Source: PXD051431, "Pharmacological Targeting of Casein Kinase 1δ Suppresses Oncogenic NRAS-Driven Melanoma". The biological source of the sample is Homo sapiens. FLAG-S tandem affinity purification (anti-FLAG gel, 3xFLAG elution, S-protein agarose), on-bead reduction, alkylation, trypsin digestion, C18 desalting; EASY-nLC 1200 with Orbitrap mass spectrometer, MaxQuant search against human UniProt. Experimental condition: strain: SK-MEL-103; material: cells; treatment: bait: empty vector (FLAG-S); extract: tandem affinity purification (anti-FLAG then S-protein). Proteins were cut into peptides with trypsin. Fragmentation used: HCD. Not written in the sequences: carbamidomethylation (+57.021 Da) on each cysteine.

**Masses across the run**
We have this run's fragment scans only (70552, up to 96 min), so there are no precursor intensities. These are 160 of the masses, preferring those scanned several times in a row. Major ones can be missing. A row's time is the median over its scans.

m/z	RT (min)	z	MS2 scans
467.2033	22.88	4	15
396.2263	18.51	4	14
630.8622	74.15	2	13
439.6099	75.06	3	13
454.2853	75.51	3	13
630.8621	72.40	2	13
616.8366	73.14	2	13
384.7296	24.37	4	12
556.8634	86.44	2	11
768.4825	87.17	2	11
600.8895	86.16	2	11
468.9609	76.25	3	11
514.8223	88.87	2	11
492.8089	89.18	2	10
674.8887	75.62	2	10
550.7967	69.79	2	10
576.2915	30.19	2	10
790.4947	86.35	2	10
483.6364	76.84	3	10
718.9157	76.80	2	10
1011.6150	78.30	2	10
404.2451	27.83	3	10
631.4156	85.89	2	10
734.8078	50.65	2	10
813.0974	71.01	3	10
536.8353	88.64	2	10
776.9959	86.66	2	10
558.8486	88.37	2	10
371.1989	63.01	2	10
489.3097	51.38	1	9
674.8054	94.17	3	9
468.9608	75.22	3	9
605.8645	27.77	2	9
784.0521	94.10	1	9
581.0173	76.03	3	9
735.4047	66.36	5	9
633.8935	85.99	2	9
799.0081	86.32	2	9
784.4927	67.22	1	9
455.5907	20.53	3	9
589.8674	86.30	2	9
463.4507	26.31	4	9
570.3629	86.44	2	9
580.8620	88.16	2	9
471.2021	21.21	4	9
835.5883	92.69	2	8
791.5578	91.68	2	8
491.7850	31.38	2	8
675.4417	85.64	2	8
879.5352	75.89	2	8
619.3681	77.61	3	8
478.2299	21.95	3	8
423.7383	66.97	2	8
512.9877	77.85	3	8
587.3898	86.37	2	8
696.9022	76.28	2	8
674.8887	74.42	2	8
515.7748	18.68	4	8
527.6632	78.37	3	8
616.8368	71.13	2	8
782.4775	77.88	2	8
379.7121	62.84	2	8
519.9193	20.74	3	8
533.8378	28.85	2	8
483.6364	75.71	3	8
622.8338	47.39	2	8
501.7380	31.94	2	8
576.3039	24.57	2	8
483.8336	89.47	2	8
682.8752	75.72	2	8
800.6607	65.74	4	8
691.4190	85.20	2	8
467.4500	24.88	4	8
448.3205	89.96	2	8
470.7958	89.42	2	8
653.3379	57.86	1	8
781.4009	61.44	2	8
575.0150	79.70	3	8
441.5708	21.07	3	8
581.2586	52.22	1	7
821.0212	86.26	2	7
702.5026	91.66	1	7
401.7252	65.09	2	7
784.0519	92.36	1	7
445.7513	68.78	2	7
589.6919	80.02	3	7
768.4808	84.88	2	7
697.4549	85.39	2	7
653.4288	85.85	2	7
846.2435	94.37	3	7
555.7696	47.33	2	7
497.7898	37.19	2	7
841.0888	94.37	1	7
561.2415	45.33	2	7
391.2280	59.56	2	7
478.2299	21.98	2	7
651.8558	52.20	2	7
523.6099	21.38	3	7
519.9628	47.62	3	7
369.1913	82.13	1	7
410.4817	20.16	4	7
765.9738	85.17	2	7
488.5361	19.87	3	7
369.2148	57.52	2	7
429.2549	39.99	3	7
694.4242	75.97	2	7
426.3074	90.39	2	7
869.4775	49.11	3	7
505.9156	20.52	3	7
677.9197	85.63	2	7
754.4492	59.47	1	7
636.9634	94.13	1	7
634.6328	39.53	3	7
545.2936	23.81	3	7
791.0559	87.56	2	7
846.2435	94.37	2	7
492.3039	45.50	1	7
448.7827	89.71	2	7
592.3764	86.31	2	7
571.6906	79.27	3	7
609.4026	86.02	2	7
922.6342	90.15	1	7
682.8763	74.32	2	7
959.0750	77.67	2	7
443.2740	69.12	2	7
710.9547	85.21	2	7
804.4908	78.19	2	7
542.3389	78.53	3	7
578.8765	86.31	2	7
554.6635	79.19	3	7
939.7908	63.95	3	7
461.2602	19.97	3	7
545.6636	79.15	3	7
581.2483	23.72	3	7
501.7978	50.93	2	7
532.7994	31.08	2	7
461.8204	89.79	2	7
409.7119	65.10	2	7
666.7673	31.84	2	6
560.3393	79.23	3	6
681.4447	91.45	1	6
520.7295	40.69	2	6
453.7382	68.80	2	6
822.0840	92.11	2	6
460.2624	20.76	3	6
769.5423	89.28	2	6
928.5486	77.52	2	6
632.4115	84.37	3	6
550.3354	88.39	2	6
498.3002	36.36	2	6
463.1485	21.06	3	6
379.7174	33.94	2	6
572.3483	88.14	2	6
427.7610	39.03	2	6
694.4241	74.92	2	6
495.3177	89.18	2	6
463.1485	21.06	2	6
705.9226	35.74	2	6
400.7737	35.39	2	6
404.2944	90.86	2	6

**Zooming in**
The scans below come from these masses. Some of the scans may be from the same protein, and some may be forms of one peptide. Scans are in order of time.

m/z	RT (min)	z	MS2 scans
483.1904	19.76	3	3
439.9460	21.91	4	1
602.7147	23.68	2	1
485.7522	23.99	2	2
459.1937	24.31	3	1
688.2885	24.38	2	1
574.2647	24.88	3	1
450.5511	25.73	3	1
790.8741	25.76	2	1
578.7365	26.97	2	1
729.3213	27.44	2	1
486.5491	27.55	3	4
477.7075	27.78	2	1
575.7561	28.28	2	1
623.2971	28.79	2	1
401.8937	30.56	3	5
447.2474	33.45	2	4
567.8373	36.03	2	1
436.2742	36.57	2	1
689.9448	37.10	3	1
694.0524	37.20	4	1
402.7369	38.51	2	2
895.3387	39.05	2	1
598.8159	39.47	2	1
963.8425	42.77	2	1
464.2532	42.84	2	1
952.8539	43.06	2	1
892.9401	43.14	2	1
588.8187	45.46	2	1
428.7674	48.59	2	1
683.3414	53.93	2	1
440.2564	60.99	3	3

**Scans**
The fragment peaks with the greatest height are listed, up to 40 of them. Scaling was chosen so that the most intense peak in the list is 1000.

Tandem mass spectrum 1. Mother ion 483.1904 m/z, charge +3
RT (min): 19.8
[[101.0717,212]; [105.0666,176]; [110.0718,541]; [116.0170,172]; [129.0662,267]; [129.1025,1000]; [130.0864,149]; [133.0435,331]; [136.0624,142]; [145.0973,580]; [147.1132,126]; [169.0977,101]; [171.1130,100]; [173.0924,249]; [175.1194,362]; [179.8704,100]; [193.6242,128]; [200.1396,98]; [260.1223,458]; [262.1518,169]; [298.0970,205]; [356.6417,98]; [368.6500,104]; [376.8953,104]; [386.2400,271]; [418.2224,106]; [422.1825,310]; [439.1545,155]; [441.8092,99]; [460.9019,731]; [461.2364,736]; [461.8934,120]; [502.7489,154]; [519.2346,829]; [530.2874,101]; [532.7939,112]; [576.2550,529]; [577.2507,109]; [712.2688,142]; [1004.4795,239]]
Peak assignments:
* 175.1194 = y_1 +R
* 262.1518 = y_2 +S
* 422.1825 = y_3 +C
* 519.2346 = y_4 +P
* 260.1223 = y_4++
* 576.2550 = y_5 +G
* 368.6500 = y_6++ +C
* 712.2688 = b_6
* 356.6417 = b_6++
* 110.0718 = H immonium
* 133.0435 = C(cam) immonium
Call: LCHEGDCGPCSR (99%)
Source protein: Transcriptional repressor NF-X1 (NFX1, Q12986)

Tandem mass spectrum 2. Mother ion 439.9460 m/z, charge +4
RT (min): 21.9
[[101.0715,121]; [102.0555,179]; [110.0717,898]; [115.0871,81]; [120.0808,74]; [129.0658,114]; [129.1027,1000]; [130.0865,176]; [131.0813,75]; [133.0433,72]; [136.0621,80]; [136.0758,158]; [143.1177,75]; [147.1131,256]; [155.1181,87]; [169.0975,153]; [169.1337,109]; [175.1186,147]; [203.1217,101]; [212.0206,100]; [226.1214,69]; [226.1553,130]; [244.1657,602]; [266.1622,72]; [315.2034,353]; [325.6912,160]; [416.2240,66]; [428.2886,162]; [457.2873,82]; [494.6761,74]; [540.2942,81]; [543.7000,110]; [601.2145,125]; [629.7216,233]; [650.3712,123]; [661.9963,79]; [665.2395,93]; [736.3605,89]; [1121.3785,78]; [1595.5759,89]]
Peak assignments:
* 147.1131 = y_1 +K
* 244.1657 = y_2 +P
* 315.2034 = y_3 +A
* 428.2886 = y_4 +L
* 543.7000 = b_9++
* 601.2145 = b_10++ +N(deam)
* 629.7216 = b_11++ +G
* 665.2395 = b_12++ +A
* 129.1027 = y_1-H2O
* 130.0865 = y_1-NH3
* 226.1553 = y_2-H2O
* 101.0715 = int GA-CO
* 129.0658 = int GA
* 169.0975 = int AP
* 102.0555 = E immonium
* 110.0717 = H immonium
* 133.0433 = C(cam) immonium
Call: HCDDDGRTEN(deam)GALAPK (85%)
Source protein: Zinc finger protein 24 (ZNF24, P17028)

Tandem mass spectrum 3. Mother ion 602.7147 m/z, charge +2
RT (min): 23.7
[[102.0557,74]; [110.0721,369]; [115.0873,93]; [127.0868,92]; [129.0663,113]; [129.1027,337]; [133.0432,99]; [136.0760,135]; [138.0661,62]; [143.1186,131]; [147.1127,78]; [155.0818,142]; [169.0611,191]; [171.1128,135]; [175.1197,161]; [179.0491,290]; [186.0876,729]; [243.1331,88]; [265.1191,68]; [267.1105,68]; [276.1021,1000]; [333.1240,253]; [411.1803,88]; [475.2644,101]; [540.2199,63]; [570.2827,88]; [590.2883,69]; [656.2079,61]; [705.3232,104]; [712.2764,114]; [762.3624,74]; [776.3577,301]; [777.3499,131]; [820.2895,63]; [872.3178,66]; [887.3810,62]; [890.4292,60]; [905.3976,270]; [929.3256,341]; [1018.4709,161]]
Compared with scan 1, the neutral mass is about 243.13 Da lighter. Shared peaks include scan 1's b_6. Moved by the same mass: scan 1's y_3 to 179.0491 (y_1 here), y_4 to 276.1021 (y_2 here), y_5 to 333.1240 (y_3 here).
Peak assignments:
* 179.0491 = y_1 +C
* 276.1021 = y_2 +P
* 333.1240 = y_3 +G
* 411.1803 = b_3 +LCH
* 540.2199 = b_4 +E
* 712.2764 = b_6 +GD
* 872.3178 = b_7 +C
* 929.3256 = b_8 +G
* 102.0557 = E immonium
* 110.0721 = H immonium
* 133.0432 = C(cam) immonium
Call: LCHEGDCGPC (99%)
Source protein: Transcriptional repressor NF-X1 (NFX1, Q12986)

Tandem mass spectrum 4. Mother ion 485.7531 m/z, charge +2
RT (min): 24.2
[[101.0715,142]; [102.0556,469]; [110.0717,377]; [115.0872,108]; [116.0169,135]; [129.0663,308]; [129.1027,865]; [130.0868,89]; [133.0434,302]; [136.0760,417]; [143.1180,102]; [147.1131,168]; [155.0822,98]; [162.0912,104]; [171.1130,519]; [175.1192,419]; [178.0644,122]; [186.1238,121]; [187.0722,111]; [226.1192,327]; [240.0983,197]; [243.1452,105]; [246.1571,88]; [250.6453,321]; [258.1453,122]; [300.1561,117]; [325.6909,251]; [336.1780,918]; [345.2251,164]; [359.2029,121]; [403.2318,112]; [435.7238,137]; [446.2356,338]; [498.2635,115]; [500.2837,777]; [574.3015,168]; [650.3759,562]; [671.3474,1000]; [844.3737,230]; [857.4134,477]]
Peak assignments:
* 175.1192 = y_1 +R
* 359.2029 = y_3 +PS
* 446.2356 = y_4 +S
* 671.3474 = y_6 +PQ
* 336.1780 = y_6++
* 857.4134 = y_8 +GE
* 171.1130 = b_2 +IG
* 300.1561 = b_3 +E
* 143.1180 = a_2
* 101.0715 = Q immonium
* 102.0556 = E immonium
Call: IGEPQSPSR (99%)
Source protein: EF-hand domain-containing protein D2 (EFHD2, Q96C19)

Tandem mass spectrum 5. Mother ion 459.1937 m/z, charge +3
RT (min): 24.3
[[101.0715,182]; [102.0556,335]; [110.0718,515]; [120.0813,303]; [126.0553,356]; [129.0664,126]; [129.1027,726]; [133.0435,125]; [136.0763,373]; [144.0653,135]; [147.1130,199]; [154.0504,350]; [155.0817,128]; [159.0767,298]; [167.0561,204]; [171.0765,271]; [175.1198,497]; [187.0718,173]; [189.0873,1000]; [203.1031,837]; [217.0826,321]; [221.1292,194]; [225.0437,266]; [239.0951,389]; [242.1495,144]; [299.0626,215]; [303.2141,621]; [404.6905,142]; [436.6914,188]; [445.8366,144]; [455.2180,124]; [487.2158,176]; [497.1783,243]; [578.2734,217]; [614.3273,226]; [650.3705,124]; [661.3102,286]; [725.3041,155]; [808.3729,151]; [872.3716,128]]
Peak assignments:
* 175.1198 = y_1 +R
* 303.2141 = y_2 +K
* 578.2734 = y_4 +CD
* 725.3041 = y_5 +M(ox)
* 872.3716 = y_6 +F
* 436.6914 = y_6++
* 487.2158 = y_7++ +T
* 217.0826 = b_2 +SE
* 661.3102 = y_5-CH4SO
* 808.3729 = y_6-CH4SO
* 404.6905 = y_6-CH4SO++
* 455.2180 = y_7-CH4SO++
* 189.0873 = a_2
* 102.0556 = E immonium
* 120.0813 = F immonium
* 133.0435 = C(cam) immonium
Call: SEDATFM(ox)CDKR (99%)
Source protein: Transcriptional repressor NF-X1 (NFX1, Q12986)

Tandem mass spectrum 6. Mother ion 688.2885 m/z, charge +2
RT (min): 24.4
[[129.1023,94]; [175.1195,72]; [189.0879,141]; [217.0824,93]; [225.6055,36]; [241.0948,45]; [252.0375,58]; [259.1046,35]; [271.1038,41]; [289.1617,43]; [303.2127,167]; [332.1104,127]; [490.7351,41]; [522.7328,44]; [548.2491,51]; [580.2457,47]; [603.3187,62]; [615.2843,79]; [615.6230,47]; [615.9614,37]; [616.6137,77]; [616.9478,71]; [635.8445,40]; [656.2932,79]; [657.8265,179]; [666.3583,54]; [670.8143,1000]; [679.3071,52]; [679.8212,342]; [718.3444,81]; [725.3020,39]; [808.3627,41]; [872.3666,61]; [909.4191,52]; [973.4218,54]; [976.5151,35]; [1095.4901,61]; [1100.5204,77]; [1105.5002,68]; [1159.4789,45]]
Same neutral mass as scan 5, in a different charge state and at about the same time. Recurring here: scan 5's b_2, y_1, y_2, y_5 and y_6.
Peak assignments:
* 175.1195 = y_1 +R
* 303.2127 = y_2 +K
* 725.3020 = y_5 +M(ox)CD
* 872.3666 = y_6 +F
* 973.4218 = y_7 +T
* 522.7328 = y_8++ +A
* 1159.4789 = y_9 +D
* 580.2457 = y_9++
* 217.0824 = b_2 +SE
* 332.1104 = b_3 +D
* 909.4191 = y_7-CH4SO
* 490.7351 = y_8-CH4SO++
* 1095.4901 = y_9-CH4SO
* 548.2491 = y_9-CH4SO++
* 189.0879 = a_2
Call: SEDATFM(ox)CDKR (99%)
Source protein: Transcriptional repressor NF-X1 (NFX1, Q12986)

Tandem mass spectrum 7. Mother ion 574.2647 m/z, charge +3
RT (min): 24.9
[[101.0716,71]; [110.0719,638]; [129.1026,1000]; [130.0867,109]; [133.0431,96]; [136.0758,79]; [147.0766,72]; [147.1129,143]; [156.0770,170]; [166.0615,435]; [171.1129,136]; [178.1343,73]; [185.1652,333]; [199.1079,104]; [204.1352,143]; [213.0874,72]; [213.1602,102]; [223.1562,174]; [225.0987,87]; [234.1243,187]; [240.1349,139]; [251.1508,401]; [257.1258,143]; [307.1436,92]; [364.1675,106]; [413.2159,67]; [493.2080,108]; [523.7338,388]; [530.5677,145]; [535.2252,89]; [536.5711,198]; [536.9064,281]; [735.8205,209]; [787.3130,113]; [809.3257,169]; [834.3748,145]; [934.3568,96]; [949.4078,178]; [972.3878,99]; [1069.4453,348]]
Peak assignments:
* 147.1129 = y_1 +K
* 204.1352 = y_2 +G
* 364.1675 = y_3 +C
* 493.2080 = y_4 +E
* 809.3257 = y_7 +GCV
* 972.3878 = y_8 +Y
* 1069.4453 = y_9 +P
* 535.2252 = y_9++
* 735.8205 = y_13++
* 536.5711 = y_14+++ +H
* 251.1508 = b_2 +IH
* 129.1026 = y_1-H2O
* 130.0867 = y_1-NH3
* 223.1562 = a_2
* 110.0719 = H immonium
* 133.0431 = C(cam) immonium
* 136.0758 = Y immonium
* 536.9064 = y_14+++ isotope
Call: IHSGEKPYGCVECGK (99%)
Source protein: Zinc finger protein 24 (ZNF24, P17028)

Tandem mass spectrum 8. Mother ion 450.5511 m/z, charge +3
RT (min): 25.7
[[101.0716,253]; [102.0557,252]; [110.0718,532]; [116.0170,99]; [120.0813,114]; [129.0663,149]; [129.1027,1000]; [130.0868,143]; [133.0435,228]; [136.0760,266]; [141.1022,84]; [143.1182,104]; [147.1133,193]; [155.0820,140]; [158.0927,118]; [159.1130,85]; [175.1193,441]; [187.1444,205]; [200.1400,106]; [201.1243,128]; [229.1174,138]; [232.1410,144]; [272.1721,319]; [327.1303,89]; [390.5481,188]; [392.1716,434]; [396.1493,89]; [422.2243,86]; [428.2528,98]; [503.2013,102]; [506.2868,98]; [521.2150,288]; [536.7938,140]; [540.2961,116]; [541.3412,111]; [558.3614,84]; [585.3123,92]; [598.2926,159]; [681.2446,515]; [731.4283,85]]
Peak assignments:
* 175.1193 = y_1 +R
* 232.1410 = y_2 +G
* 392.1716 = y_3 +C
* 521.2150 = y_4 +E
* 681.2446 = y_5 +C
* 200.1400 = b_2 +AK
* 428.2528 = b_4 +VE
* 541.3412 = b_5 +L
* 158.0927 = y_1-NH3
* 503.2013 = y_4-H2O
* 396.1493 = y_6-H2O++
* 141.1022 = b_3-H2O++
* 101.0716 = Q immonium
* 102.0557 = E immonium
* 133.0435 = C(cam) immonium
Call: AKVELQCECGR (98%)
Source protein: Transcriptional repressor NF-X1 (NFX1, Q12986)

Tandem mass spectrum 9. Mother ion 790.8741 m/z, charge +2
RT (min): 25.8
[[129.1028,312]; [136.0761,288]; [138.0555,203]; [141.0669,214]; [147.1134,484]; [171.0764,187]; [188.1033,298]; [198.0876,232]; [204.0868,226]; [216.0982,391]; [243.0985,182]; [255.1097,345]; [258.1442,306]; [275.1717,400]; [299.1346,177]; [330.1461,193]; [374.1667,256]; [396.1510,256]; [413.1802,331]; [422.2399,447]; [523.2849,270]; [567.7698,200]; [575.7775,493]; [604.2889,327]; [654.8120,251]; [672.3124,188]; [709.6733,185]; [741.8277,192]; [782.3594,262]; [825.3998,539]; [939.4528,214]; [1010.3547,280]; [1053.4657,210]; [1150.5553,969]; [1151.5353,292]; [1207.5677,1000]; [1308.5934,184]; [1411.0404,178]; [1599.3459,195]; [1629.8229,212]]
Peak assignments:
* 147.1134 = y_1 +K
* 275.1717 = y_2 +Q
* 422.2399 = y_3 +F
* 523.2849 = y_4 +T
* 939.4528 = y_8
* 1150.5553 = y_10 +PN
* 575.7775 = y_10++
* 1207.5677 = y_11 +G
* 604.2889 = y_11++
* 654.8120 = y_12++ +T
* 374.1667 = b_4
* 129.1028 = y_1-H2O
* 258.1442 = y_2-NH3
* 141.0669 = b_2-H2O
* 255.1097 = b_3-H2O
* 413.1802 = b_5-H2O
* 782.3594 = precursor-NH3++
* 188.1033 = int TN-CO
* 198.0876 = int TN-H2O
* 216.0982 = int TN
Call: GTNTGPNNSNTTFQK (99%)
Source protein: Bcl-2-associated transcription factor 1 (BCLAF1, Q9NYF8)

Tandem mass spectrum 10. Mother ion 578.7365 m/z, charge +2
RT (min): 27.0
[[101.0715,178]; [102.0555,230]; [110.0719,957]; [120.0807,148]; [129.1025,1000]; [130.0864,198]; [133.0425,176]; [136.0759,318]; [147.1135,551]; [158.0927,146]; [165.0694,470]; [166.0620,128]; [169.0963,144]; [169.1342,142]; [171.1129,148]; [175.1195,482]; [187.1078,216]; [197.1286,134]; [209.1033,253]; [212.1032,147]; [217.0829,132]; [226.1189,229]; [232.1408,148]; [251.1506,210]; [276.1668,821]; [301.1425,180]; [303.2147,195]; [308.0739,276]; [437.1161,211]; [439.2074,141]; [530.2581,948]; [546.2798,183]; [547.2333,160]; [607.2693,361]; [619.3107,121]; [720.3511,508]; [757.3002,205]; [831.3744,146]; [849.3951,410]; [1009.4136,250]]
Peak assignments:
* 175.1195 = y_1 +R
* 276.1668 = y_2 +T
* 607.2693 = y_5 +SED
* 720.3511 = y_6 +L
* 849.3951 = y_7 +E
* 308.0739 = b_2 +M(ox)C
* 437.1161 = b_3 +E
* 158.0927 = y_1-NH3
* 102.0555 = E immonium
* 133.0425 = C(cam) immonium
Call: M(ox)CELSEDTR (99%)
Source protein: Spermatogenesis-associated protein 6 (SPATA6, Q9NWH7)

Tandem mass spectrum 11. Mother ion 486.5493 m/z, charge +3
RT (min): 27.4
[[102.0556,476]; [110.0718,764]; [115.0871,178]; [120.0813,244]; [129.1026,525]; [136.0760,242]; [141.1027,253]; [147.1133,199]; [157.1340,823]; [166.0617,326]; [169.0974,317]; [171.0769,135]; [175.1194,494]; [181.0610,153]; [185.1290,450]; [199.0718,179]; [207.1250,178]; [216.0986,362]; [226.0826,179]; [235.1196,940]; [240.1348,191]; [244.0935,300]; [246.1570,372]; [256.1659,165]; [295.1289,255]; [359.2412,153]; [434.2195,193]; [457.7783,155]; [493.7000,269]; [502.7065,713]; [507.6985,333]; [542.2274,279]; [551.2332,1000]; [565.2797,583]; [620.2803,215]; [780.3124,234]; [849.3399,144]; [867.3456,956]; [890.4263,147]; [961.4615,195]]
Peak assignments:
* 175.1194 = y_1 +R
* 434.2195 = y_3 +VC
* 620.2803 = y_5 +GE
* 780.3124 = y_6 +C
* 867.3456 = y_7 +S
* 502.7065 = y_8++ +H
* 551.2332 = y_9++ +P
* 244.0935 = b_2 +NE
* 849.3399 = y_7-H2O
* 493.7000 = y_8-H2O++
* 542.2274 = y_9-H2O++
* 226.0826 = b_2-H2O
* 216.0986 = a_2
* 207.1250 = int PH-CO
* 235.1196 = int PH
* 102.0556 = E immonium
* 110.0718 = H immonium
Call: NEIPHSCGEVCR (99%)
Source protein: Transcriptional repressor NF-X1 (NFX1, Q12986)

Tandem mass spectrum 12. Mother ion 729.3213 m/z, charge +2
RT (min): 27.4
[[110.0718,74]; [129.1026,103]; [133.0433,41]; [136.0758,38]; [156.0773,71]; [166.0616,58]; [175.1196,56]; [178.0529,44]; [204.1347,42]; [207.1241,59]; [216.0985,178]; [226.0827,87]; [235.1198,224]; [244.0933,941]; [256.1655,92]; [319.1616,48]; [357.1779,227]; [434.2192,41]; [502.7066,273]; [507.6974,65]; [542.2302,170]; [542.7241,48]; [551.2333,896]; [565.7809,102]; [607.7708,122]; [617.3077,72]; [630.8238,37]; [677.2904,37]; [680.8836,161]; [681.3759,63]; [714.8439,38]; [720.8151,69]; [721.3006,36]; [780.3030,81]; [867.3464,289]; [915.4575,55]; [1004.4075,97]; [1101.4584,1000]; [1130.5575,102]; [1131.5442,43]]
The same neutral mass as scan 11, at another charge and at about the same time. Shared peaks include scan 11's b_2, y_1, y_3, y_7, y_8++ and y_9++.
Peak assignments:
* 175.1196 = y_1 +R
* 434.2192 = y_3 +VC
* 867.3464 = y_7
* 1004.4075 = y_8 +H
* 502.7066 = y_8++
* 1101.4584 = y_9 +P
* 551.2333 = y_9++
* 607.7708 = y_10++ +I
* 244.0933 = b_2 +NE
* 357.1779 = b_3 +I
* 542.2302 = y_9-H2O++
* 542.7241 = y_9-NH3++
* 226.0827 = b_2-H2O
* 216.0985 = a_2
* 207.1241 = int PH-CO
* 235.1198 = int PH
* 110.0718 = H immonium
* 133.0433 = C(cam) immonium
Call: NEIPHSCGEVCR (99%)
Source protein: Transcriptional repressor NF-X1 (NFX1, Q12986)

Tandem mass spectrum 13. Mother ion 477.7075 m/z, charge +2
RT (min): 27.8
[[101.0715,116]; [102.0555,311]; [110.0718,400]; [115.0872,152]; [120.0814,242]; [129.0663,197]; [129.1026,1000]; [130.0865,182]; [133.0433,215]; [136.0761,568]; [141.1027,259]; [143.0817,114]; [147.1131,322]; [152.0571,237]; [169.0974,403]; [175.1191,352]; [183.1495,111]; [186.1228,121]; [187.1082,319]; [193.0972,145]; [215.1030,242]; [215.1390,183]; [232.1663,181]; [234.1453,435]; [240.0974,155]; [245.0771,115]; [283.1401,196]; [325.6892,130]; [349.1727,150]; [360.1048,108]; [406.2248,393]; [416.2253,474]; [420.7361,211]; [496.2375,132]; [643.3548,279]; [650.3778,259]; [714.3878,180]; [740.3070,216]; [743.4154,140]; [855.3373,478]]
Peak assignments:
* 147.1131 = y_1 +K
* 234.1453 = y_2 +S
* 349.1727 = y_3 +D
* 496.2375 = y_4 +F
* 740.3070 = y_6 +ED
* 855.3373 = y_7 +D
* 215.1030 = b_2 +VD
* 129.1026 = y_1-H2O
* 130.0865 = y_1-NH3
* 187.1082 = a_2
* 360.1048 = int DED
* 102.0555 = E immonium
* 120.0814 = F immonium
Call: VDEDFDSK (99%)
Source protein: EF-hand domain-containing protein D2 (EFHD2, Q96C19)

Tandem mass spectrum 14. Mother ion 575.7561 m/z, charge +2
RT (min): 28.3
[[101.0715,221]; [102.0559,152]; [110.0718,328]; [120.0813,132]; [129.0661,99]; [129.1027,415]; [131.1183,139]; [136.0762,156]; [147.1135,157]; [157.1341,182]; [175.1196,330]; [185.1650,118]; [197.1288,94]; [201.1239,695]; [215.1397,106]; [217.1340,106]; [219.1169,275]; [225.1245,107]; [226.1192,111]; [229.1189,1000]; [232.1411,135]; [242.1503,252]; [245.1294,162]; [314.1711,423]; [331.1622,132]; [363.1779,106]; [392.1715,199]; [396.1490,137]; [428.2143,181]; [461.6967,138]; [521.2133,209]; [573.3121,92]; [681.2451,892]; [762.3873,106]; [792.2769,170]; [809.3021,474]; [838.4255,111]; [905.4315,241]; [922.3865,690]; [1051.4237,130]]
Against scan 8, the neutral mass is about 199.13 Da lighter. Recurring here: scan 8's y_1, y_2, y_3, y_4 and y_5. Shifted by that mass: that scan's b_4 to 229.1189 (b_2 here).
Peak assignments:
* 175.1196 = y_1 +R
* 232.1411 = y_2 +G
* 392.1715 = y_3 +C
* 521.2133 = y_4 +E
* 681.2451 = y_5 +C
* 809.3021 = y_6 +Q
* 922.3865 = y_7 +L
* 461.6967 = y_7++
* 1051.4237 = y_8 +E
* 229.1189 = b_2 +VE
* 792.2769 = y_6-NH3
* 396.1490 = y_6-H2O++
* 201.1239 = a_2
* 242.1503 = int LQ
* 101.0715 = Q immonium
* 102.0559 = E immonium
Call: VELQCECGR (99%)
Source protein: Transcriptional repressor NF-X1 (NFX1, Q12986)

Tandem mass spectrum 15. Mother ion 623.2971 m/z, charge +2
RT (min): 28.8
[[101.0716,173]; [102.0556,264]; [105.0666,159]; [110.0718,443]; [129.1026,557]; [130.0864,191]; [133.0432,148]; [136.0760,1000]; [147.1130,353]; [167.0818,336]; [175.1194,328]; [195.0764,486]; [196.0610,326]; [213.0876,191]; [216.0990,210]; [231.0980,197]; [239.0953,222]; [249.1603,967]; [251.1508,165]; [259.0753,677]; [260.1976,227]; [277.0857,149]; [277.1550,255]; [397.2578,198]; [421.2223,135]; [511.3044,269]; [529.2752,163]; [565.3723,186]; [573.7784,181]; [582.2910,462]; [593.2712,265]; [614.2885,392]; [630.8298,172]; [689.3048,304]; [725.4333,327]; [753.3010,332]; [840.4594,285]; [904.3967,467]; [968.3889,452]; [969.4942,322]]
Peak assignments:
* 147.1130 = y_1 +K
* 260.1976 = y_2 +L
* 397.2578 = y_3 +H
* 511.3044 = y_4 +N
* 725.4333 = y_6 +TL
* 840.4594 = y_7 +D
* 969.4942 = y_8 +E
* 277.0857 = b_2 +EM(ox)
* 129.1026 = y_1-H2O
* 130.0864 = y_1-NH3
* 213.0876 = b_2-CH4SO
* 259.0753 = b_2-H2O
* 968.3889 = b_8-H2O
* 102.0556 = a_1
* 614.2885 = precursor-H2O++
* 110.0718 = H immonium
Call: EM(ox)EDTLNHLK (98%)
Source protein: Insulin-like growth factor-binding protein 3 (IGFBP3, P17936)

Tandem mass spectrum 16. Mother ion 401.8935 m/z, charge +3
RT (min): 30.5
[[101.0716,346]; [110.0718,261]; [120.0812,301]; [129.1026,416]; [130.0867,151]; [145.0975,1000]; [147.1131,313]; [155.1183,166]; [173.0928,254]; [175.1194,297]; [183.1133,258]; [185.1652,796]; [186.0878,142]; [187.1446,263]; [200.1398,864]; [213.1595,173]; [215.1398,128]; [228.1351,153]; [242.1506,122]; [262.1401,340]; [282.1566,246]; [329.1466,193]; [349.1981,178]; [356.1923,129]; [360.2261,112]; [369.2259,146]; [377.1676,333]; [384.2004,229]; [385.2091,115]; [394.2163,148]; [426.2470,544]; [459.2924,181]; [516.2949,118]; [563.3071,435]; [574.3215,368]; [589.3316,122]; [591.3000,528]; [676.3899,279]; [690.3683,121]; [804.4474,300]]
Peak assignments:
* 175.1194 = y_1 +R
* 369.2259 = y_3 +PP
* 426.2470 = y_4 +G
* 563.3071 = y_5 +H
* 282.1566 = y_5++
* 676.3899 = y_6 +L
* 804.4474 = y_7 +Q
* 516.2949 = y_9++ +NI
* 173.0928 = b_2 +TA
* 394.2163 = y_7-NH3++
* 145.0975 = a_2
* 356.1923 = int NIQ
* 101.0716 = Q immonium
* 110.0718 = H immonium
Call: TANIQLHGPPR (99%)
Source protein: Basigin (BSG, P35613)

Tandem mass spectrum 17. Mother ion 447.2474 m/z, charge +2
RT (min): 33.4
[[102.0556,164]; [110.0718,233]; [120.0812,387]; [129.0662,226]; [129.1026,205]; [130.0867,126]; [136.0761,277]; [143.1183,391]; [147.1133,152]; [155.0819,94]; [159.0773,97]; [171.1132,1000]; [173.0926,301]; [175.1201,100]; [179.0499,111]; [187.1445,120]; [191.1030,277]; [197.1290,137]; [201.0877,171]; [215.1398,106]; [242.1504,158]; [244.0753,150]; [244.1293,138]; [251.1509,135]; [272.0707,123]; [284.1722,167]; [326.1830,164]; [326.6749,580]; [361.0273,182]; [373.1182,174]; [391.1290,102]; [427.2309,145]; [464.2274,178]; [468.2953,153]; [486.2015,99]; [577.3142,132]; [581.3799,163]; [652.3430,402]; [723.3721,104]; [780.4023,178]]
Peak assignments:
* 326.1830 = y_3 +HLG
* 427.2309 = y_4 +T
* 652.3430 = y_6 +PQ
* 326.6749 = y_6++
* 780.4023 = y_8 +GA
* 171.1132 = b_2 +LG
* 242.1504 = b_3 +A
* 143.1183 = a_2
* 129.0662 = int GA
* 251.1509 = int HL
* 464.2274 = int PQTH
* 577.3142 = int PQTHL
* 110.0718 = H immonium
Call: LGAPQTHLG (99%)
Source protein: EF-hand domain-containing protein D2 (EFHD2, Q96C19) (or a close relative)

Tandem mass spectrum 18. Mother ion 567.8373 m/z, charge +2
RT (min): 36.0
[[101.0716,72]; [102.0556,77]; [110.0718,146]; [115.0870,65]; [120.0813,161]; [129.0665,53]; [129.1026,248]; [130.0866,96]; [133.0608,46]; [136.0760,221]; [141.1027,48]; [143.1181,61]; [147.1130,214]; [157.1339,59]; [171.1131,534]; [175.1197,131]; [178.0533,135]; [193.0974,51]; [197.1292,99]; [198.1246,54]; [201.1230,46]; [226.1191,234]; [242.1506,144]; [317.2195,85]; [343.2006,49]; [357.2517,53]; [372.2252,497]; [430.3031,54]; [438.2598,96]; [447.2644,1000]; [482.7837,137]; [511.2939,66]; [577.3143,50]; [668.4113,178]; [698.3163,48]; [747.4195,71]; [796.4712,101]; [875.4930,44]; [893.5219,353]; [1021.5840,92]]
Against scan 17, this peptide measures about 241.18 Da heavier. The peaks in common include that scan's b_2 and b_3. Moved by the same mass, divided by the ion's charge: scan 17's y_4 to 668.4113 (y_6 here), y_6 to 893.5219 (y_8 here), y_6++ to 447.2644 (y_8++ here), y_8 to 1021.5840 (y_10 here).
Peak assignments:
* 147.1130 = y_1 +K
* 317.2195 = y_3 +GL
* 430.3031 = y_4 +L
* 668.4113 = y_6 +TH
* 796.4712 = y_7 +Q
* 893.5219 = y_8 +P
* 447.2644 = y_8++
* 482.7837 = y_9++ +A
* 1021.5840 = y_10 +G
* 511.2939 = y_10++
* 171.1131 = b_2 +LG
* 242.1506 = b_3 +A
* 129.1026 = y_1-H2O
* 130.0866 = y_1-NH3
* 438.2598 = y_8-H2O++
* 143.1181 = a_2
* 129.0665 = int GA
* 198.1246 = int PQ-CO
* 226.1191 = int PQ
* 577.3143 = int PQTHL
* 101.0716 = Q immonium
* 110.0718 = H immonium
Call: LGAPQTHLGLK (99%)
Source protein: EF-hand domain-containing protein D2 (EFHD2, Q96C19) (or a close relative)

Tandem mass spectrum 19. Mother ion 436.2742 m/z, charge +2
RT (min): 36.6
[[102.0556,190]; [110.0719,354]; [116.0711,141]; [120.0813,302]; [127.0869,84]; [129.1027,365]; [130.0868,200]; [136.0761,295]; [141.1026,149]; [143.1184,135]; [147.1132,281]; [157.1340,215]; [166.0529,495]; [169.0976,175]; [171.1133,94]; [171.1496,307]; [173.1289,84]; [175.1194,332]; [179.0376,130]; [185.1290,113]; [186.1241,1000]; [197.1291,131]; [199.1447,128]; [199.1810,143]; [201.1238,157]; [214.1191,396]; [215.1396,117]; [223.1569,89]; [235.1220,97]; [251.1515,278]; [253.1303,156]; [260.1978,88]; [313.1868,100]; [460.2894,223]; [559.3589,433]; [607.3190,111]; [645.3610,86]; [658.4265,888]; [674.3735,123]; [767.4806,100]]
Peak assignments:
* 175.1194 = y_1 +R
* 460.2894 = y_4 +TAI
* 559.3589 = y_5 +V
* 658.4265 = y_6 +V
* 214.1191 = b_2 +NV
* 313.1868 = b_3 +V
* 186.1241 = a_2
Call: NVVVTAIR (95%)
Source protein: Transcriptional repressor NF-X1 (NFX1, Q12986)

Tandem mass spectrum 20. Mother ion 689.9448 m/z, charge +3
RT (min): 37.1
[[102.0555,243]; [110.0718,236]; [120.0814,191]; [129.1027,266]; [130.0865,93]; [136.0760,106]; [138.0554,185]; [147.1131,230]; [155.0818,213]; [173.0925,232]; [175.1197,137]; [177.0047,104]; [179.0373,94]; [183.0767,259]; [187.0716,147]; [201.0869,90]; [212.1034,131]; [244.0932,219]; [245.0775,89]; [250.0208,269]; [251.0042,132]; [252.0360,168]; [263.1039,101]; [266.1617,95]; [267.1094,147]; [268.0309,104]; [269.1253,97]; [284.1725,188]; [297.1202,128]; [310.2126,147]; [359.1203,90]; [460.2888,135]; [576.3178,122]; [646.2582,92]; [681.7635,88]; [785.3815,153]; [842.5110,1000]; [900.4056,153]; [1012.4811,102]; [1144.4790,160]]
Peak assignments:
* 147.1131 = y_1 +K
* 284.1725 = y_2 +H
* 785.3815 = y_7
* 900.4056 = y_8 +D
* 1144.4790 = y_10 +DE
* 646.2582 = y_11++ +M(ox)
* 201.0869 = b_2 +EA
* 129.1027 = y_1-H2O
* 130.0865 = y_1-NH3
* 266.1617 = y_2-H2O
* 183.0767 = b_2-H2O
* 297.1202 = b_4-H2O
* 102.0555 = a_1
* 173.0925 = a_2
* 244.0932 = int GGE
* 359.1203 = int GGED
* 110.0718 = H immonium
* 120.0814 = F immonium
Call: EAGGEDFAM(ox)DEDGDESIHK (90%)
Source protein: RNA-binding protein 8A (RBM8A, Q9Y5S9)

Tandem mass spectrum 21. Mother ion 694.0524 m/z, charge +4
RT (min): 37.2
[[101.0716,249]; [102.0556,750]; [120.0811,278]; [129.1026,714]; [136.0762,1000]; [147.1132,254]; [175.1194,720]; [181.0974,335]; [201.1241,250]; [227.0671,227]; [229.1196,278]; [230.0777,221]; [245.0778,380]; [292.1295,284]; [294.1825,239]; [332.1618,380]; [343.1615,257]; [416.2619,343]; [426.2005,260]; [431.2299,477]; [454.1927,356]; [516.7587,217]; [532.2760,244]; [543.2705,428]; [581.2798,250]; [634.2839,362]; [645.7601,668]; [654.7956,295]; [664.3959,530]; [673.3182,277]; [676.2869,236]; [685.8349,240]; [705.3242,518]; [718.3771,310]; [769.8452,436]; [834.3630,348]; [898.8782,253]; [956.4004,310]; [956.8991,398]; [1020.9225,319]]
Peak assignments:
* 175.1194 = y_1 +R
* 516.7587 = y_8++
* 581.2798 = y_9++ +E
* 654.7956 = y_10++ +M(ox)
* 705.3242 = y_11++ +T
* 769.8452 = y_12++ +E
* 834.3630 = y_13++ +E
* 898.8782 = y_14++ +E
* 956.4004 = y_15++ +D
* 1020.9225 = y_16++ +E
* 292.1295 = b_2 +YQ
* 634.2839 = b_6
* 673.3182 = y_11-CH4SO++
* 230.0777 = int GDG
* 343.1615 = int GDGI
* 101.0716 = Q immonium
* 102.0556 = E immonium
* 136.0762 = Y immonium
* 956.8991 = y_15++ isotope
Call: YQGDGIVEDEEETM(ox)ENNEEKKDR (99%)
Source protein: Bcl-2-associated transcription factor 1 (BCLAF1, Q9NYF8)

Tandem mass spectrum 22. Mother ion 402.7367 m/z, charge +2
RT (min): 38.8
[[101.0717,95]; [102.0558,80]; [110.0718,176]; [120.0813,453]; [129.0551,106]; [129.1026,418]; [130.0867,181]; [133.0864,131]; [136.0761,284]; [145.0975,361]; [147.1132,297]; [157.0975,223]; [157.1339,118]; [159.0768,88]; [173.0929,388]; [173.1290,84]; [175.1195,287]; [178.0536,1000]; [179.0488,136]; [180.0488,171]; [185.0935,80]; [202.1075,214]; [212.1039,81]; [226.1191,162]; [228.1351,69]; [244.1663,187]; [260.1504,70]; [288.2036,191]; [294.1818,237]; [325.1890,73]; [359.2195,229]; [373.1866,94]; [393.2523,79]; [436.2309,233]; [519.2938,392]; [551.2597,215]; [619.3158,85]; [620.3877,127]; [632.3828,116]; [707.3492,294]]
Peak assignments:
* 147.1132 = y_1 +K
* 294.1818 = y_2 +F
* 519.2938 = y_5 +PGA
* 260.1504 = y_5++
* 632.3828 = y_6 +L
* 173.0929 = b_2 +TA
* 129.1026 = y_1-H2O
* 130.0867 = y_1-NH3
* 145.0975 = a_2
* 226.1191 = int PGA
* 373.1866 = int PGAF
* 120.0813 = F immonium
Call: TALPGAFK (95%)
Source protein: Myosin-9 (MYH9, P35579)

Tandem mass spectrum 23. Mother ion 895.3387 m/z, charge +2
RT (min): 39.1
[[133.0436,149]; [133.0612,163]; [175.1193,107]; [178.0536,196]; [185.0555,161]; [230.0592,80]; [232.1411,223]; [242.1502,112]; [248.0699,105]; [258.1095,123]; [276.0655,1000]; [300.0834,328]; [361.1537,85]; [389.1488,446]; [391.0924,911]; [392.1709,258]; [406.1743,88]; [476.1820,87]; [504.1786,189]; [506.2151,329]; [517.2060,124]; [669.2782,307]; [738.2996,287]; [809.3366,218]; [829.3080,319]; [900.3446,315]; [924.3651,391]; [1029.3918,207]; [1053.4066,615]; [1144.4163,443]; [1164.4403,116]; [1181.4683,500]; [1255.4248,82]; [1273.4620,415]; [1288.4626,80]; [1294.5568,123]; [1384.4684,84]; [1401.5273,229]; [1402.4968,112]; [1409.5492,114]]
Peak assignments:
* 175.1193 = y_1 +R
* 232.1411 = y_2 +G
* 392.1709 = y_3 +C
* 506.2151 = y_4 +N
* 669.2782 = y_5 +Y
* 829.3080 = y_6 +C
* 900.3446 = y_7 +A
* 1029.3918 = y_8 +E
* 1144.4163 = y_9 +D
* 1273.4620 = y_10 +E
* 1401.5273 = y_11 +Q
* 276.0655 = b_2 +CD
* 389.1488 = b_3 +L
* 517.2060 = b_4 +Q
* 133.0436 = a_1
* 248.0699 = a_2
* 361.1537 = a_3
* 242.1502 = int LQ
* 258.1095 = int QE
Call: CDLQEDEACYNCGR (99%)
Source protein: Isoform 4 of CCHC-type zinc finger nucleic acid binding protein (CNBP, P62633-4)

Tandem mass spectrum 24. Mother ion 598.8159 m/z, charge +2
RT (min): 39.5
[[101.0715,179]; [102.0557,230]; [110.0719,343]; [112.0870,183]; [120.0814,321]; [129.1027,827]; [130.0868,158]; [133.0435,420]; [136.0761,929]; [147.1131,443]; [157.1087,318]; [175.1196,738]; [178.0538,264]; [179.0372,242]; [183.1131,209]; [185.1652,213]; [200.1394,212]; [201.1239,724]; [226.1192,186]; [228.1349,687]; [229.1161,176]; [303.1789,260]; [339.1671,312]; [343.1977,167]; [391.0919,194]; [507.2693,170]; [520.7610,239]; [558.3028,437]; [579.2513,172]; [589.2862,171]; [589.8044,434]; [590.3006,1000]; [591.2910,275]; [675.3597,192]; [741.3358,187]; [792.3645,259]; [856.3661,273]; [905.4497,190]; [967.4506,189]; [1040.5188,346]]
Peak assignments:
* 175.1196 = y_1 +R
* 303.1789 = y_3 +GA
* 1040.5188 = y_9
* 520.7610 = y_9++
* 157.1087 = y_1-H2O
* 589.8044 = precursor-H2O++
* 590.3006 = precursor-NH3++
* 102.0557 = E immonium
* 112.0870 = R-NH3 immonium
Call: RPPWEVEGAR (45%)
Source protein: Transcriptional repressor NF-X1 (NFX1, Q12986), if the peptide is right

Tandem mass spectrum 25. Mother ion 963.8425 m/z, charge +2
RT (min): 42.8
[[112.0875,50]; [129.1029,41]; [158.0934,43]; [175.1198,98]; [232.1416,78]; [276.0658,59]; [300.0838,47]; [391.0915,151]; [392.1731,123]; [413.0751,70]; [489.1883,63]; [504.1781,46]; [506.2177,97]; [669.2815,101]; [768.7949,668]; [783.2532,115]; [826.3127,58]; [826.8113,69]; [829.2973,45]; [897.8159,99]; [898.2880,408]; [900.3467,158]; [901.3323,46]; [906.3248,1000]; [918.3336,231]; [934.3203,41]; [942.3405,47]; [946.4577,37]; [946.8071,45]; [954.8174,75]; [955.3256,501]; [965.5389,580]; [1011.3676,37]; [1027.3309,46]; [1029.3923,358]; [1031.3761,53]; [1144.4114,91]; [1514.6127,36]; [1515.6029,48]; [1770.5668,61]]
Against scan 23, the neutral mass is about 137.01 Da heavier. The peaks in common include that scan's y_1, y_2, y_3, y_4, y_5, y_7, y_8 and y_9. Shifted by that mass: scan 23's b_2 to 413.0751 (b_3 here).
Peak assignments:
* 175.1198 = y_1 +R
* 232.1416 = y_2 +G
* 392.1731 = y_3 +C
* 506.2177 = y_4 +N
* 669.2815 = y_5 +Y
* 900.3467 = y_7 +AC
* 1029.3923 = y_8 +E
* 1144.4114 = y_9 +D
* 1514.6127 = y_12 +LQE
* 826.3127 = y_13++ +D(na)
* 906.3248 = y_14++ +C
* 276.0658 = b_2 +DC
* 413.0751 = b_3 +D(na)
* 783.2532 = b_6 +LQE
* 898.2880 = b_7 +D
* 1027.3309 = b_8 +E
* 158.0934 = y_1-NH3
* 489.1883 = y_4-NH3
* 897.8159 = y_14-NH3++
* 955.3256 = precursor-NH3++
* 112.0875 = R-NH3 immonium
* 826.8113 = y_13++ isotope
* 1515.6029 = y_12 isotope
Call: DCDLQEDEACYNCGR + a sodium ion in place of a proton (+21.982 Da) (site open) (90%)
Source protein: Isoform 4 of CCHC-type zinc finger nucleic acid binding protein (CNBP, P62633-4)

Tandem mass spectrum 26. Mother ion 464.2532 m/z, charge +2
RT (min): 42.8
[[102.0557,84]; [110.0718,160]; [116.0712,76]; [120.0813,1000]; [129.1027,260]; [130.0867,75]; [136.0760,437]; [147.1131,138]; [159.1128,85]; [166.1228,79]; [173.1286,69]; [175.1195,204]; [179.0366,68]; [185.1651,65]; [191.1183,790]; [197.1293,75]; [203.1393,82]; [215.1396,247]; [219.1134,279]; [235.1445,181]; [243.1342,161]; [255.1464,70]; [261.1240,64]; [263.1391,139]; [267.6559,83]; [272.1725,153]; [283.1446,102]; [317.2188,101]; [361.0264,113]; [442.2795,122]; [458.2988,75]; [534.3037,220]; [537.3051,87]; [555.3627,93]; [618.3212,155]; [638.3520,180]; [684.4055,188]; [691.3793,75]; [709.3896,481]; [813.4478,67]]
Peak assignments:
* 147.1131 = y_1 +K
* 317.2188 = y_3 +GL
* 537.3051 = y_5 +GY
* 638.3520 = y_6 +T
* 709.3896 = y_7 +A
* 219.1134 = b_2 +AF
* 129.1027 = y_1-H2O
* 130.0867 = y_1-NH3
* 691.3793 = y_7-H2O
* 191.1183 = a_2
* 120.0813 = F immonium
* 136.0760 = Y immonium
Call: AFATGYGLK (99%)
Source protein: Zinc finger protein 143 (ZNF143, P52747) (or a close relative)

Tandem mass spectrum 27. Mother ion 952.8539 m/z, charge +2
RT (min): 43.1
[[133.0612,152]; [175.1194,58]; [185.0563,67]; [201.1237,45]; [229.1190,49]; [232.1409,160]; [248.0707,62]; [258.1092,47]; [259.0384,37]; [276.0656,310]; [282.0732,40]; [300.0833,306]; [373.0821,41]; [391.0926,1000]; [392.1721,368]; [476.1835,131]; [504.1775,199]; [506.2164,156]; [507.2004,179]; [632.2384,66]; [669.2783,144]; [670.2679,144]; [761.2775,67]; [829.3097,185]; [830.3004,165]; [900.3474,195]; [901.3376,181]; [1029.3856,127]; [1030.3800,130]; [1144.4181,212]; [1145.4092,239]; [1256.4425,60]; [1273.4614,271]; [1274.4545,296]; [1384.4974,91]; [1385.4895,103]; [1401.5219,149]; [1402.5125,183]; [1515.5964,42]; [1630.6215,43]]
Relative to scan 25, this peptide measures about 21.98 Da lighter. The peaks in common include that scan's y_1, y_2, y_3, y_4, y_5, y_7, y_8 and y_9. Moved by the same mass: that scan's b_3 to 391.0926, b_6 to 761.2775.
Peak assignments:
* 175.1194 = y_1 +R
* 232.1409 = y_2 +G
* 392.1721 = y_3 +C
* 506.2164 = y_4 +N
* 669.2783 = y_5 +Y
* 829.3097 = y_6 +C
* 900.3474 = y_7 +A
* 1029.3856 = y_8 +E
* 1144.4181 = y_9 +D
* 1273.4614 = y_10 +E
* 1401.5219 = y_11 +Q
* 276.0656 = b_2 +DC
* 391.0926 = b_3 +D
* 504.1775 = b_4 +L
* 632.2384 = b_5 +Q
* 761.2775 = b_6 +E
* 1256.4425 = y_10-NH3
* 1384.4974 = y_11-NH3
* 373.0821 = b_3-H2O
* 248.0707 = a_2
* 476.1835 = a_4
* 201.1237 = int DL-CO
* 229.1190 = int DL
* 258.1092 = int QE
* 1030.3800 = y_8 isotope
* 1274.4545 = y_10 isotope
* 1385.4895 = y_11-NH3 isotope
Call: DCDLQEDEACYNCGR (99%)
Source protein: Isoform 4 of CCHC-type zinc finger nucleic acid binding protein (CNBP, P62633-4)

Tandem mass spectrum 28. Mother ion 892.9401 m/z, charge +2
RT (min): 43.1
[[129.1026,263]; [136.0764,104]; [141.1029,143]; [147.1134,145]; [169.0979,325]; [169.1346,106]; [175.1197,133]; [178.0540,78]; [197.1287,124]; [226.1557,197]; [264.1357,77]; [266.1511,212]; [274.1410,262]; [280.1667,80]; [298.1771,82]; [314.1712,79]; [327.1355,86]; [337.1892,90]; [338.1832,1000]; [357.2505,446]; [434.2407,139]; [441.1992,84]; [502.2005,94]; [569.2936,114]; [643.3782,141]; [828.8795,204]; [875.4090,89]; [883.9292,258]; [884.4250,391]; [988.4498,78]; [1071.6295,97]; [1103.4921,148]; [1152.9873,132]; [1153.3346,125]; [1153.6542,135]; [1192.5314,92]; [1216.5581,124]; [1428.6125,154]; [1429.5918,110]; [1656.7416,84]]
Peak assignments:
* 147.1134 = y_1 +K
* 357.2505 = y_3 +PL
* 643.3782 = y_7
* 988.4498 = y_10 +DDD
* 1103.4921 = y_11 +D
* 1216.5581 = y_12 +L
* 1656.7416 = y_16
* 828.8795 = y_16++
* 226.1557 = b_2 +KP
* 569.2936 = b_5 +EDV
* 1428.6125 = b_14
* 129.1026 = y_1-H2O
* 337.1892 = b_3-H2O
* 883.9292 = precursor-H2O++
* 884.4250 = precursor-NH3++
* 441.1992 = int PEDV
Call: KPEDVLDDDDAGSAPLK (99%)
Source protein: Basigin (BSG, P35613)

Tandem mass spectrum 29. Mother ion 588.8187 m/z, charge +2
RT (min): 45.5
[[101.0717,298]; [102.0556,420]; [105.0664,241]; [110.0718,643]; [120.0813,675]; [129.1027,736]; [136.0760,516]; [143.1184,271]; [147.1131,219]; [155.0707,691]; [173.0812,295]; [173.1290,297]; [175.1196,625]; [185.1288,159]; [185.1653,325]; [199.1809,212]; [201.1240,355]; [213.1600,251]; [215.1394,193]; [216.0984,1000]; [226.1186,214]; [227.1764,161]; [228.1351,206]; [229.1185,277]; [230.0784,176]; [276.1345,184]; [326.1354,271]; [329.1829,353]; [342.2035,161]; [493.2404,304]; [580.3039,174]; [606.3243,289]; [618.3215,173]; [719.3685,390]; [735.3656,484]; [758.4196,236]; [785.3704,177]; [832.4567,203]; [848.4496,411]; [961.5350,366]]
Peak assignments:
* 175.1196 = y_1 +R
* 493.2404 = y_5
* 606.3243 = y_6 +L
* 735.3656 = y_7 +E
* 848.4496 = y_8 +L
* 961.5350 = y_9 +L
* 216.0984 = b_2 +SQ
* 329.1829 = b_3 +L
* 580.3039 = precursor-NH3++
* 101.0717 = Q immonium
* 102.0556 = E immonium
Call: SQLLELGSSSR (99%)
Source protein: Transcriptional repressor NF-X1 (NFX1, Q12986)

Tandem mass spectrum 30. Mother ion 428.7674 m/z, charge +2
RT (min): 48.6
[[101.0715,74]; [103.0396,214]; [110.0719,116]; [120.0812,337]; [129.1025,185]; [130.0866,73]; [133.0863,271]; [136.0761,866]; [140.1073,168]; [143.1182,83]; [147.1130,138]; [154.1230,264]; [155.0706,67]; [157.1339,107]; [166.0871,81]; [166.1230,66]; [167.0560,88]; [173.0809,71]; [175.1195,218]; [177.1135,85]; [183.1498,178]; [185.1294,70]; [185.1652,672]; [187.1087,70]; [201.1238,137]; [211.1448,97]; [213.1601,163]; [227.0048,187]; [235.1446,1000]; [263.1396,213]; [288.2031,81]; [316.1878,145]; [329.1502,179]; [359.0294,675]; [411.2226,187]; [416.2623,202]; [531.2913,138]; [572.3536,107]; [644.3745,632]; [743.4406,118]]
Peak assignments:
* 175.1195 = y_1 +R
* 288.2031 = y_2 +L
* 416.2623 = y_3 +Q
* 531.2913 = y_4 +D
* 644.3745 = y_5 +L
* 743.4406 = y_6 +V
* 213.1601 = b_2 +LV
* 185.1652 = a_2
* 101.0715 = Q immonium
Call: LVLDQLR (98%)
Source protein: Myosin-9 (MYH9, P35579) (or a close relative)

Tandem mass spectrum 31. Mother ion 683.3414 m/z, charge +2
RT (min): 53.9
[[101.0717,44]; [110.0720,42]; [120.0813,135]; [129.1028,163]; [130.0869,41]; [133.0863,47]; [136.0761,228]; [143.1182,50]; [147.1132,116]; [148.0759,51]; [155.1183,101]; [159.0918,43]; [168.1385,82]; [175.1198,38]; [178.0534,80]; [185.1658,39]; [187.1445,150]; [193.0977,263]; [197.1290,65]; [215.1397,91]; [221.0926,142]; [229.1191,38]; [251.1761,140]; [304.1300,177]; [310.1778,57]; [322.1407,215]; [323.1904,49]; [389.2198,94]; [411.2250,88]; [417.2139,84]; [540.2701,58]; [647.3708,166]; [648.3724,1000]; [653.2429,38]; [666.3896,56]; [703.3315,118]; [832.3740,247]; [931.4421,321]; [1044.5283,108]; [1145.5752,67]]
Peak assignments:
* 147.1132 = y_1 +K
* 310.1778 = y_2 +Y
* 411.2250 = y_3 +T
* 540.2701 = y_4 +E
* 703.3315 = y_5 +Y
* 832.3740 = y_6 +E
* 931.4421 = y_7 +V
* 1044.5283 = y_8 +L
* 1145.5752 = y_9 +T
* 221.0926 = b_2 +GY
* 322.1407 = b_3 +T
* 129.1028 = y_1-H2O
* 130.0869 = y_1-NH3
* 304.1300 = b_3-H2O
* 417.2139 = b_4-H2O
* 193.0977 = a_2
* 187.1445 = int TL-CO
* 197.1290 = int TL-H2O
* 215.1397 = int TL
* 229.1191 = int VE
* 136.0761 = Y immonium
Call: GYTLVEYETYK (90%)
Source protein: RNA-binding protein 8A (RBM8A, Q9Y5S9)

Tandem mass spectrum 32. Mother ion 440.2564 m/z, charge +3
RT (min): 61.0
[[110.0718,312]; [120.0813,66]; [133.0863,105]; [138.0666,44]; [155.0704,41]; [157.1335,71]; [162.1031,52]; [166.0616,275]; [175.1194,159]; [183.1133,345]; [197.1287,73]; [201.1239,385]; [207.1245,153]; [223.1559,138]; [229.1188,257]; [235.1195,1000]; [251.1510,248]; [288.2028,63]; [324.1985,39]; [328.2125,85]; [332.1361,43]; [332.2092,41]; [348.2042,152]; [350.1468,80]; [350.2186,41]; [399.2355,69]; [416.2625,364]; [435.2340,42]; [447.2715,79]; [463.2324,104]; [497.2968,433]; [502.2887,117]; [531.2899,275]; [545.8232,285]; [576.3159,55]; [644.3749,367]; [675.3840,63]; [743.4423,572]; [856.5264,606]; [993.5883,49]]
Against scan 30, this peptide measures about 462.23 Da heavier. Shared peaks include scan 30's y_1, y_2, y_3, y_4, y_5 and y_6. Moved by the same mass: scan 30's b_2 to 675.3840 (b_6 here).
Peak assignments:
* 175.1194 = y_1 +R
* 288.2028 = y_2 +L
* 416.2625 = y_3 +Q
* 531.2899 = y_4 +D
* 644.3749 = y_5 +L
* 743.4423 = y_6 +V
* 856.5264 = y_7 +L
* 993.5883 = y_8 +H
* 497.2968 = y_8++
* 545.8232 = y_9++ +P
* 229.1188 = b_2 +LD
* 463.2324 = b_4 +PH
* 576.3159 = b_5 +L
* 675.3840 = b_6 +V
* 399.2355 = y_3-NH3
* 201.1239 = a_2
* 435.2340 = a_4
* 207.1245 = int PH-CO
* 223.1559 = int HL-CO
* 235.1195 = int PH
* 251.1510 = int HL
* 348.2042 = int PHL
* 350.1468 = int DPH
* 350.2186 = int HLV
* 447.2715 = int PHLV
* 110.0718 = H immonium
Call: LDPHLVLDQLR (99%)
Source protein: Myosin-9 (MYH9, P35579) (or a close relative)

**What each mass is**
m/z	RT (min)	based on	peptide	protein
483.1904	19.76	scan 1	LCHEGDCGPCSR	NFX1
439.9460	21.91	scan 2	HCDDDGRTEN(deam)GALAPK	ZNF24
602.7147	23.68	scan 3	LCHEGDCGPC	NFX1
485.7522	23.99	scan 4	IGEPQSPSR	EFHD2
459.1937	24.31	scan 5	SEDATFM(ox)CDKR	NFX1
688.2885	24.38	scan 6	SEDATFM(ox)CDKR	NFX1
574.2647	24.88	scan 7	IHSGEKPYGCVECGK	ZNF24
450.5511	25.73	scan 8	AKVELQCECGR	NFX1
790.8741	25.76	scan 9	GTNTGPNNSNTTFQK	BCLAF1
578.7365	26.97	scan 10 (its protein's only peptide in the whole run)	M(ox)CELSEDTR	SPATA6 (rests on one peptide)
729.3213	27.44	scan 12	NEIPHSCGEVCR	NFX1
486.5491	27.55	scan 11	NEIPHSCGEVCR	NFX1
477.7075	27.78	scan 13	VDEDFDSK	EFHD2
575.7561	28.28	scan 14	VELQCECGR	NFX1
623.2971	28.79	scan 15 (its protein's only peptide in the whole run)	EM(ox)EDTLNHLK	IGFBP3 (rests on one peptide)
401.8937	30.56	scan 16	TANIQLHGPPR	BSG
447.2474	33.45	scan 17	LGAPQTHLG	EFHD2 (or a close relative)
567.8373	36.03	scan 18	LGAPQTHLGLK	EFHD2 (or a close relative)
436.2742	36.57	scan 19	NVVVTAIR	NFX1
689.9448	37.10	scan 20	EAGGEDFAM(ox)DEDGDESIHK	RBM8A
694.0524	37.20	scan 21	YQGDGIVEDEEETM(ox)ENNEEKKDR	BCLAF1
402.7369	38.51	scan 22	TALPGAFK	MYH9
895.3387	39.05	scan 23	CDLQEDEACYNCGR	CNBP
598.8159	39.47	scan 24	RPPWEVEGAR (only a guess)	NFX1, if the peptide is right
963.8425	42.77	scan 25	DCDLQEDEACYNCGR and a sodium ion in place of a proton (+21.982 Da), position not fixed by the fragments	CNBP
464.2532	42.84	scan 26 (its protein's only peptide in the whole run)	AFATGYGLK	ZNF143 (or a close relative) (rests on one peptide)
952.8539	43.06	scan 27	DCDLQEDEACYNCGR	CNBP
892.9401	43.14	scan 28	KPEDVLDDDDAGSAPLK	BSG
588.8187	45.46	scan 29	SQLLELGSSSR	NFX1
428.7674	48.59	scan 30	LVLDQLR	MYH9 (or a close relative)
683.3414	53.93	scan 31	GYTLVEYETYK	RBM8A
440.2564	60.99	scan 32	LDPHLVLDQLR	MYH9 (or a close relative)

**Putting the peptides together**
- Scans 1, 3, 5, 6, 8, 11, 12, 14, 19 and 29: 8 peptides of Transcriptional repressor NF-X1 (NFX1, Q12986). These scans cover residues 434-445, 602-612, 644-655, 677-687, 884-894 and 1055-1062 of its 1120 residues. Scan 24 may belong here too.
- Scans 2 and 7: 2 peptides of Zinc finger protein 24 (ZNF24, P17028). These scans cover residues 188-203 and 272-286 of its 368 residues.
- Scans 4, 13, 17 and 18: 4 peptides of EF-hand domain-containing protein D2 (EFHD2, Q96C19). These scans cover residues 69-77, 124-134 and 140-147 of its 240 residues. 2 of the peptides could also come from a close relative.
- Scans 9 and 21: 2 peptides of Bcl-2-associated transcription factor 1 (BCLAF1, Q9NYF8). These scans cover residues 814-828 and 892-914 of its 920 residues.
- Scans 16 and 28: 2 peptides of Basigin (BSG, P35613). These scans cover residues 212-222 and 350-366 of its 385 residues.
- Scans 20 and 31: 2 peptides of RNA-binding protein 8A (RBM8A, Q9Y5S9). These scans cover residues 9-27 and 115-125 of its 174 residues.
- Scans 22, 30 and 32: 3 peptides of Myosin-9 (MYH9, P35579). These scans cover residues 630-637 and 683-693 of its 1960 residues. 2 of the peptides could also come from a close relative.
- Scans 23, 25 and 27: 2 peptides of Isoform 4 of CCHC-type zinc finger nucleic acid binding protein (CNBP, P62633-4). These scans cover residues 66-80 of its 178 residues.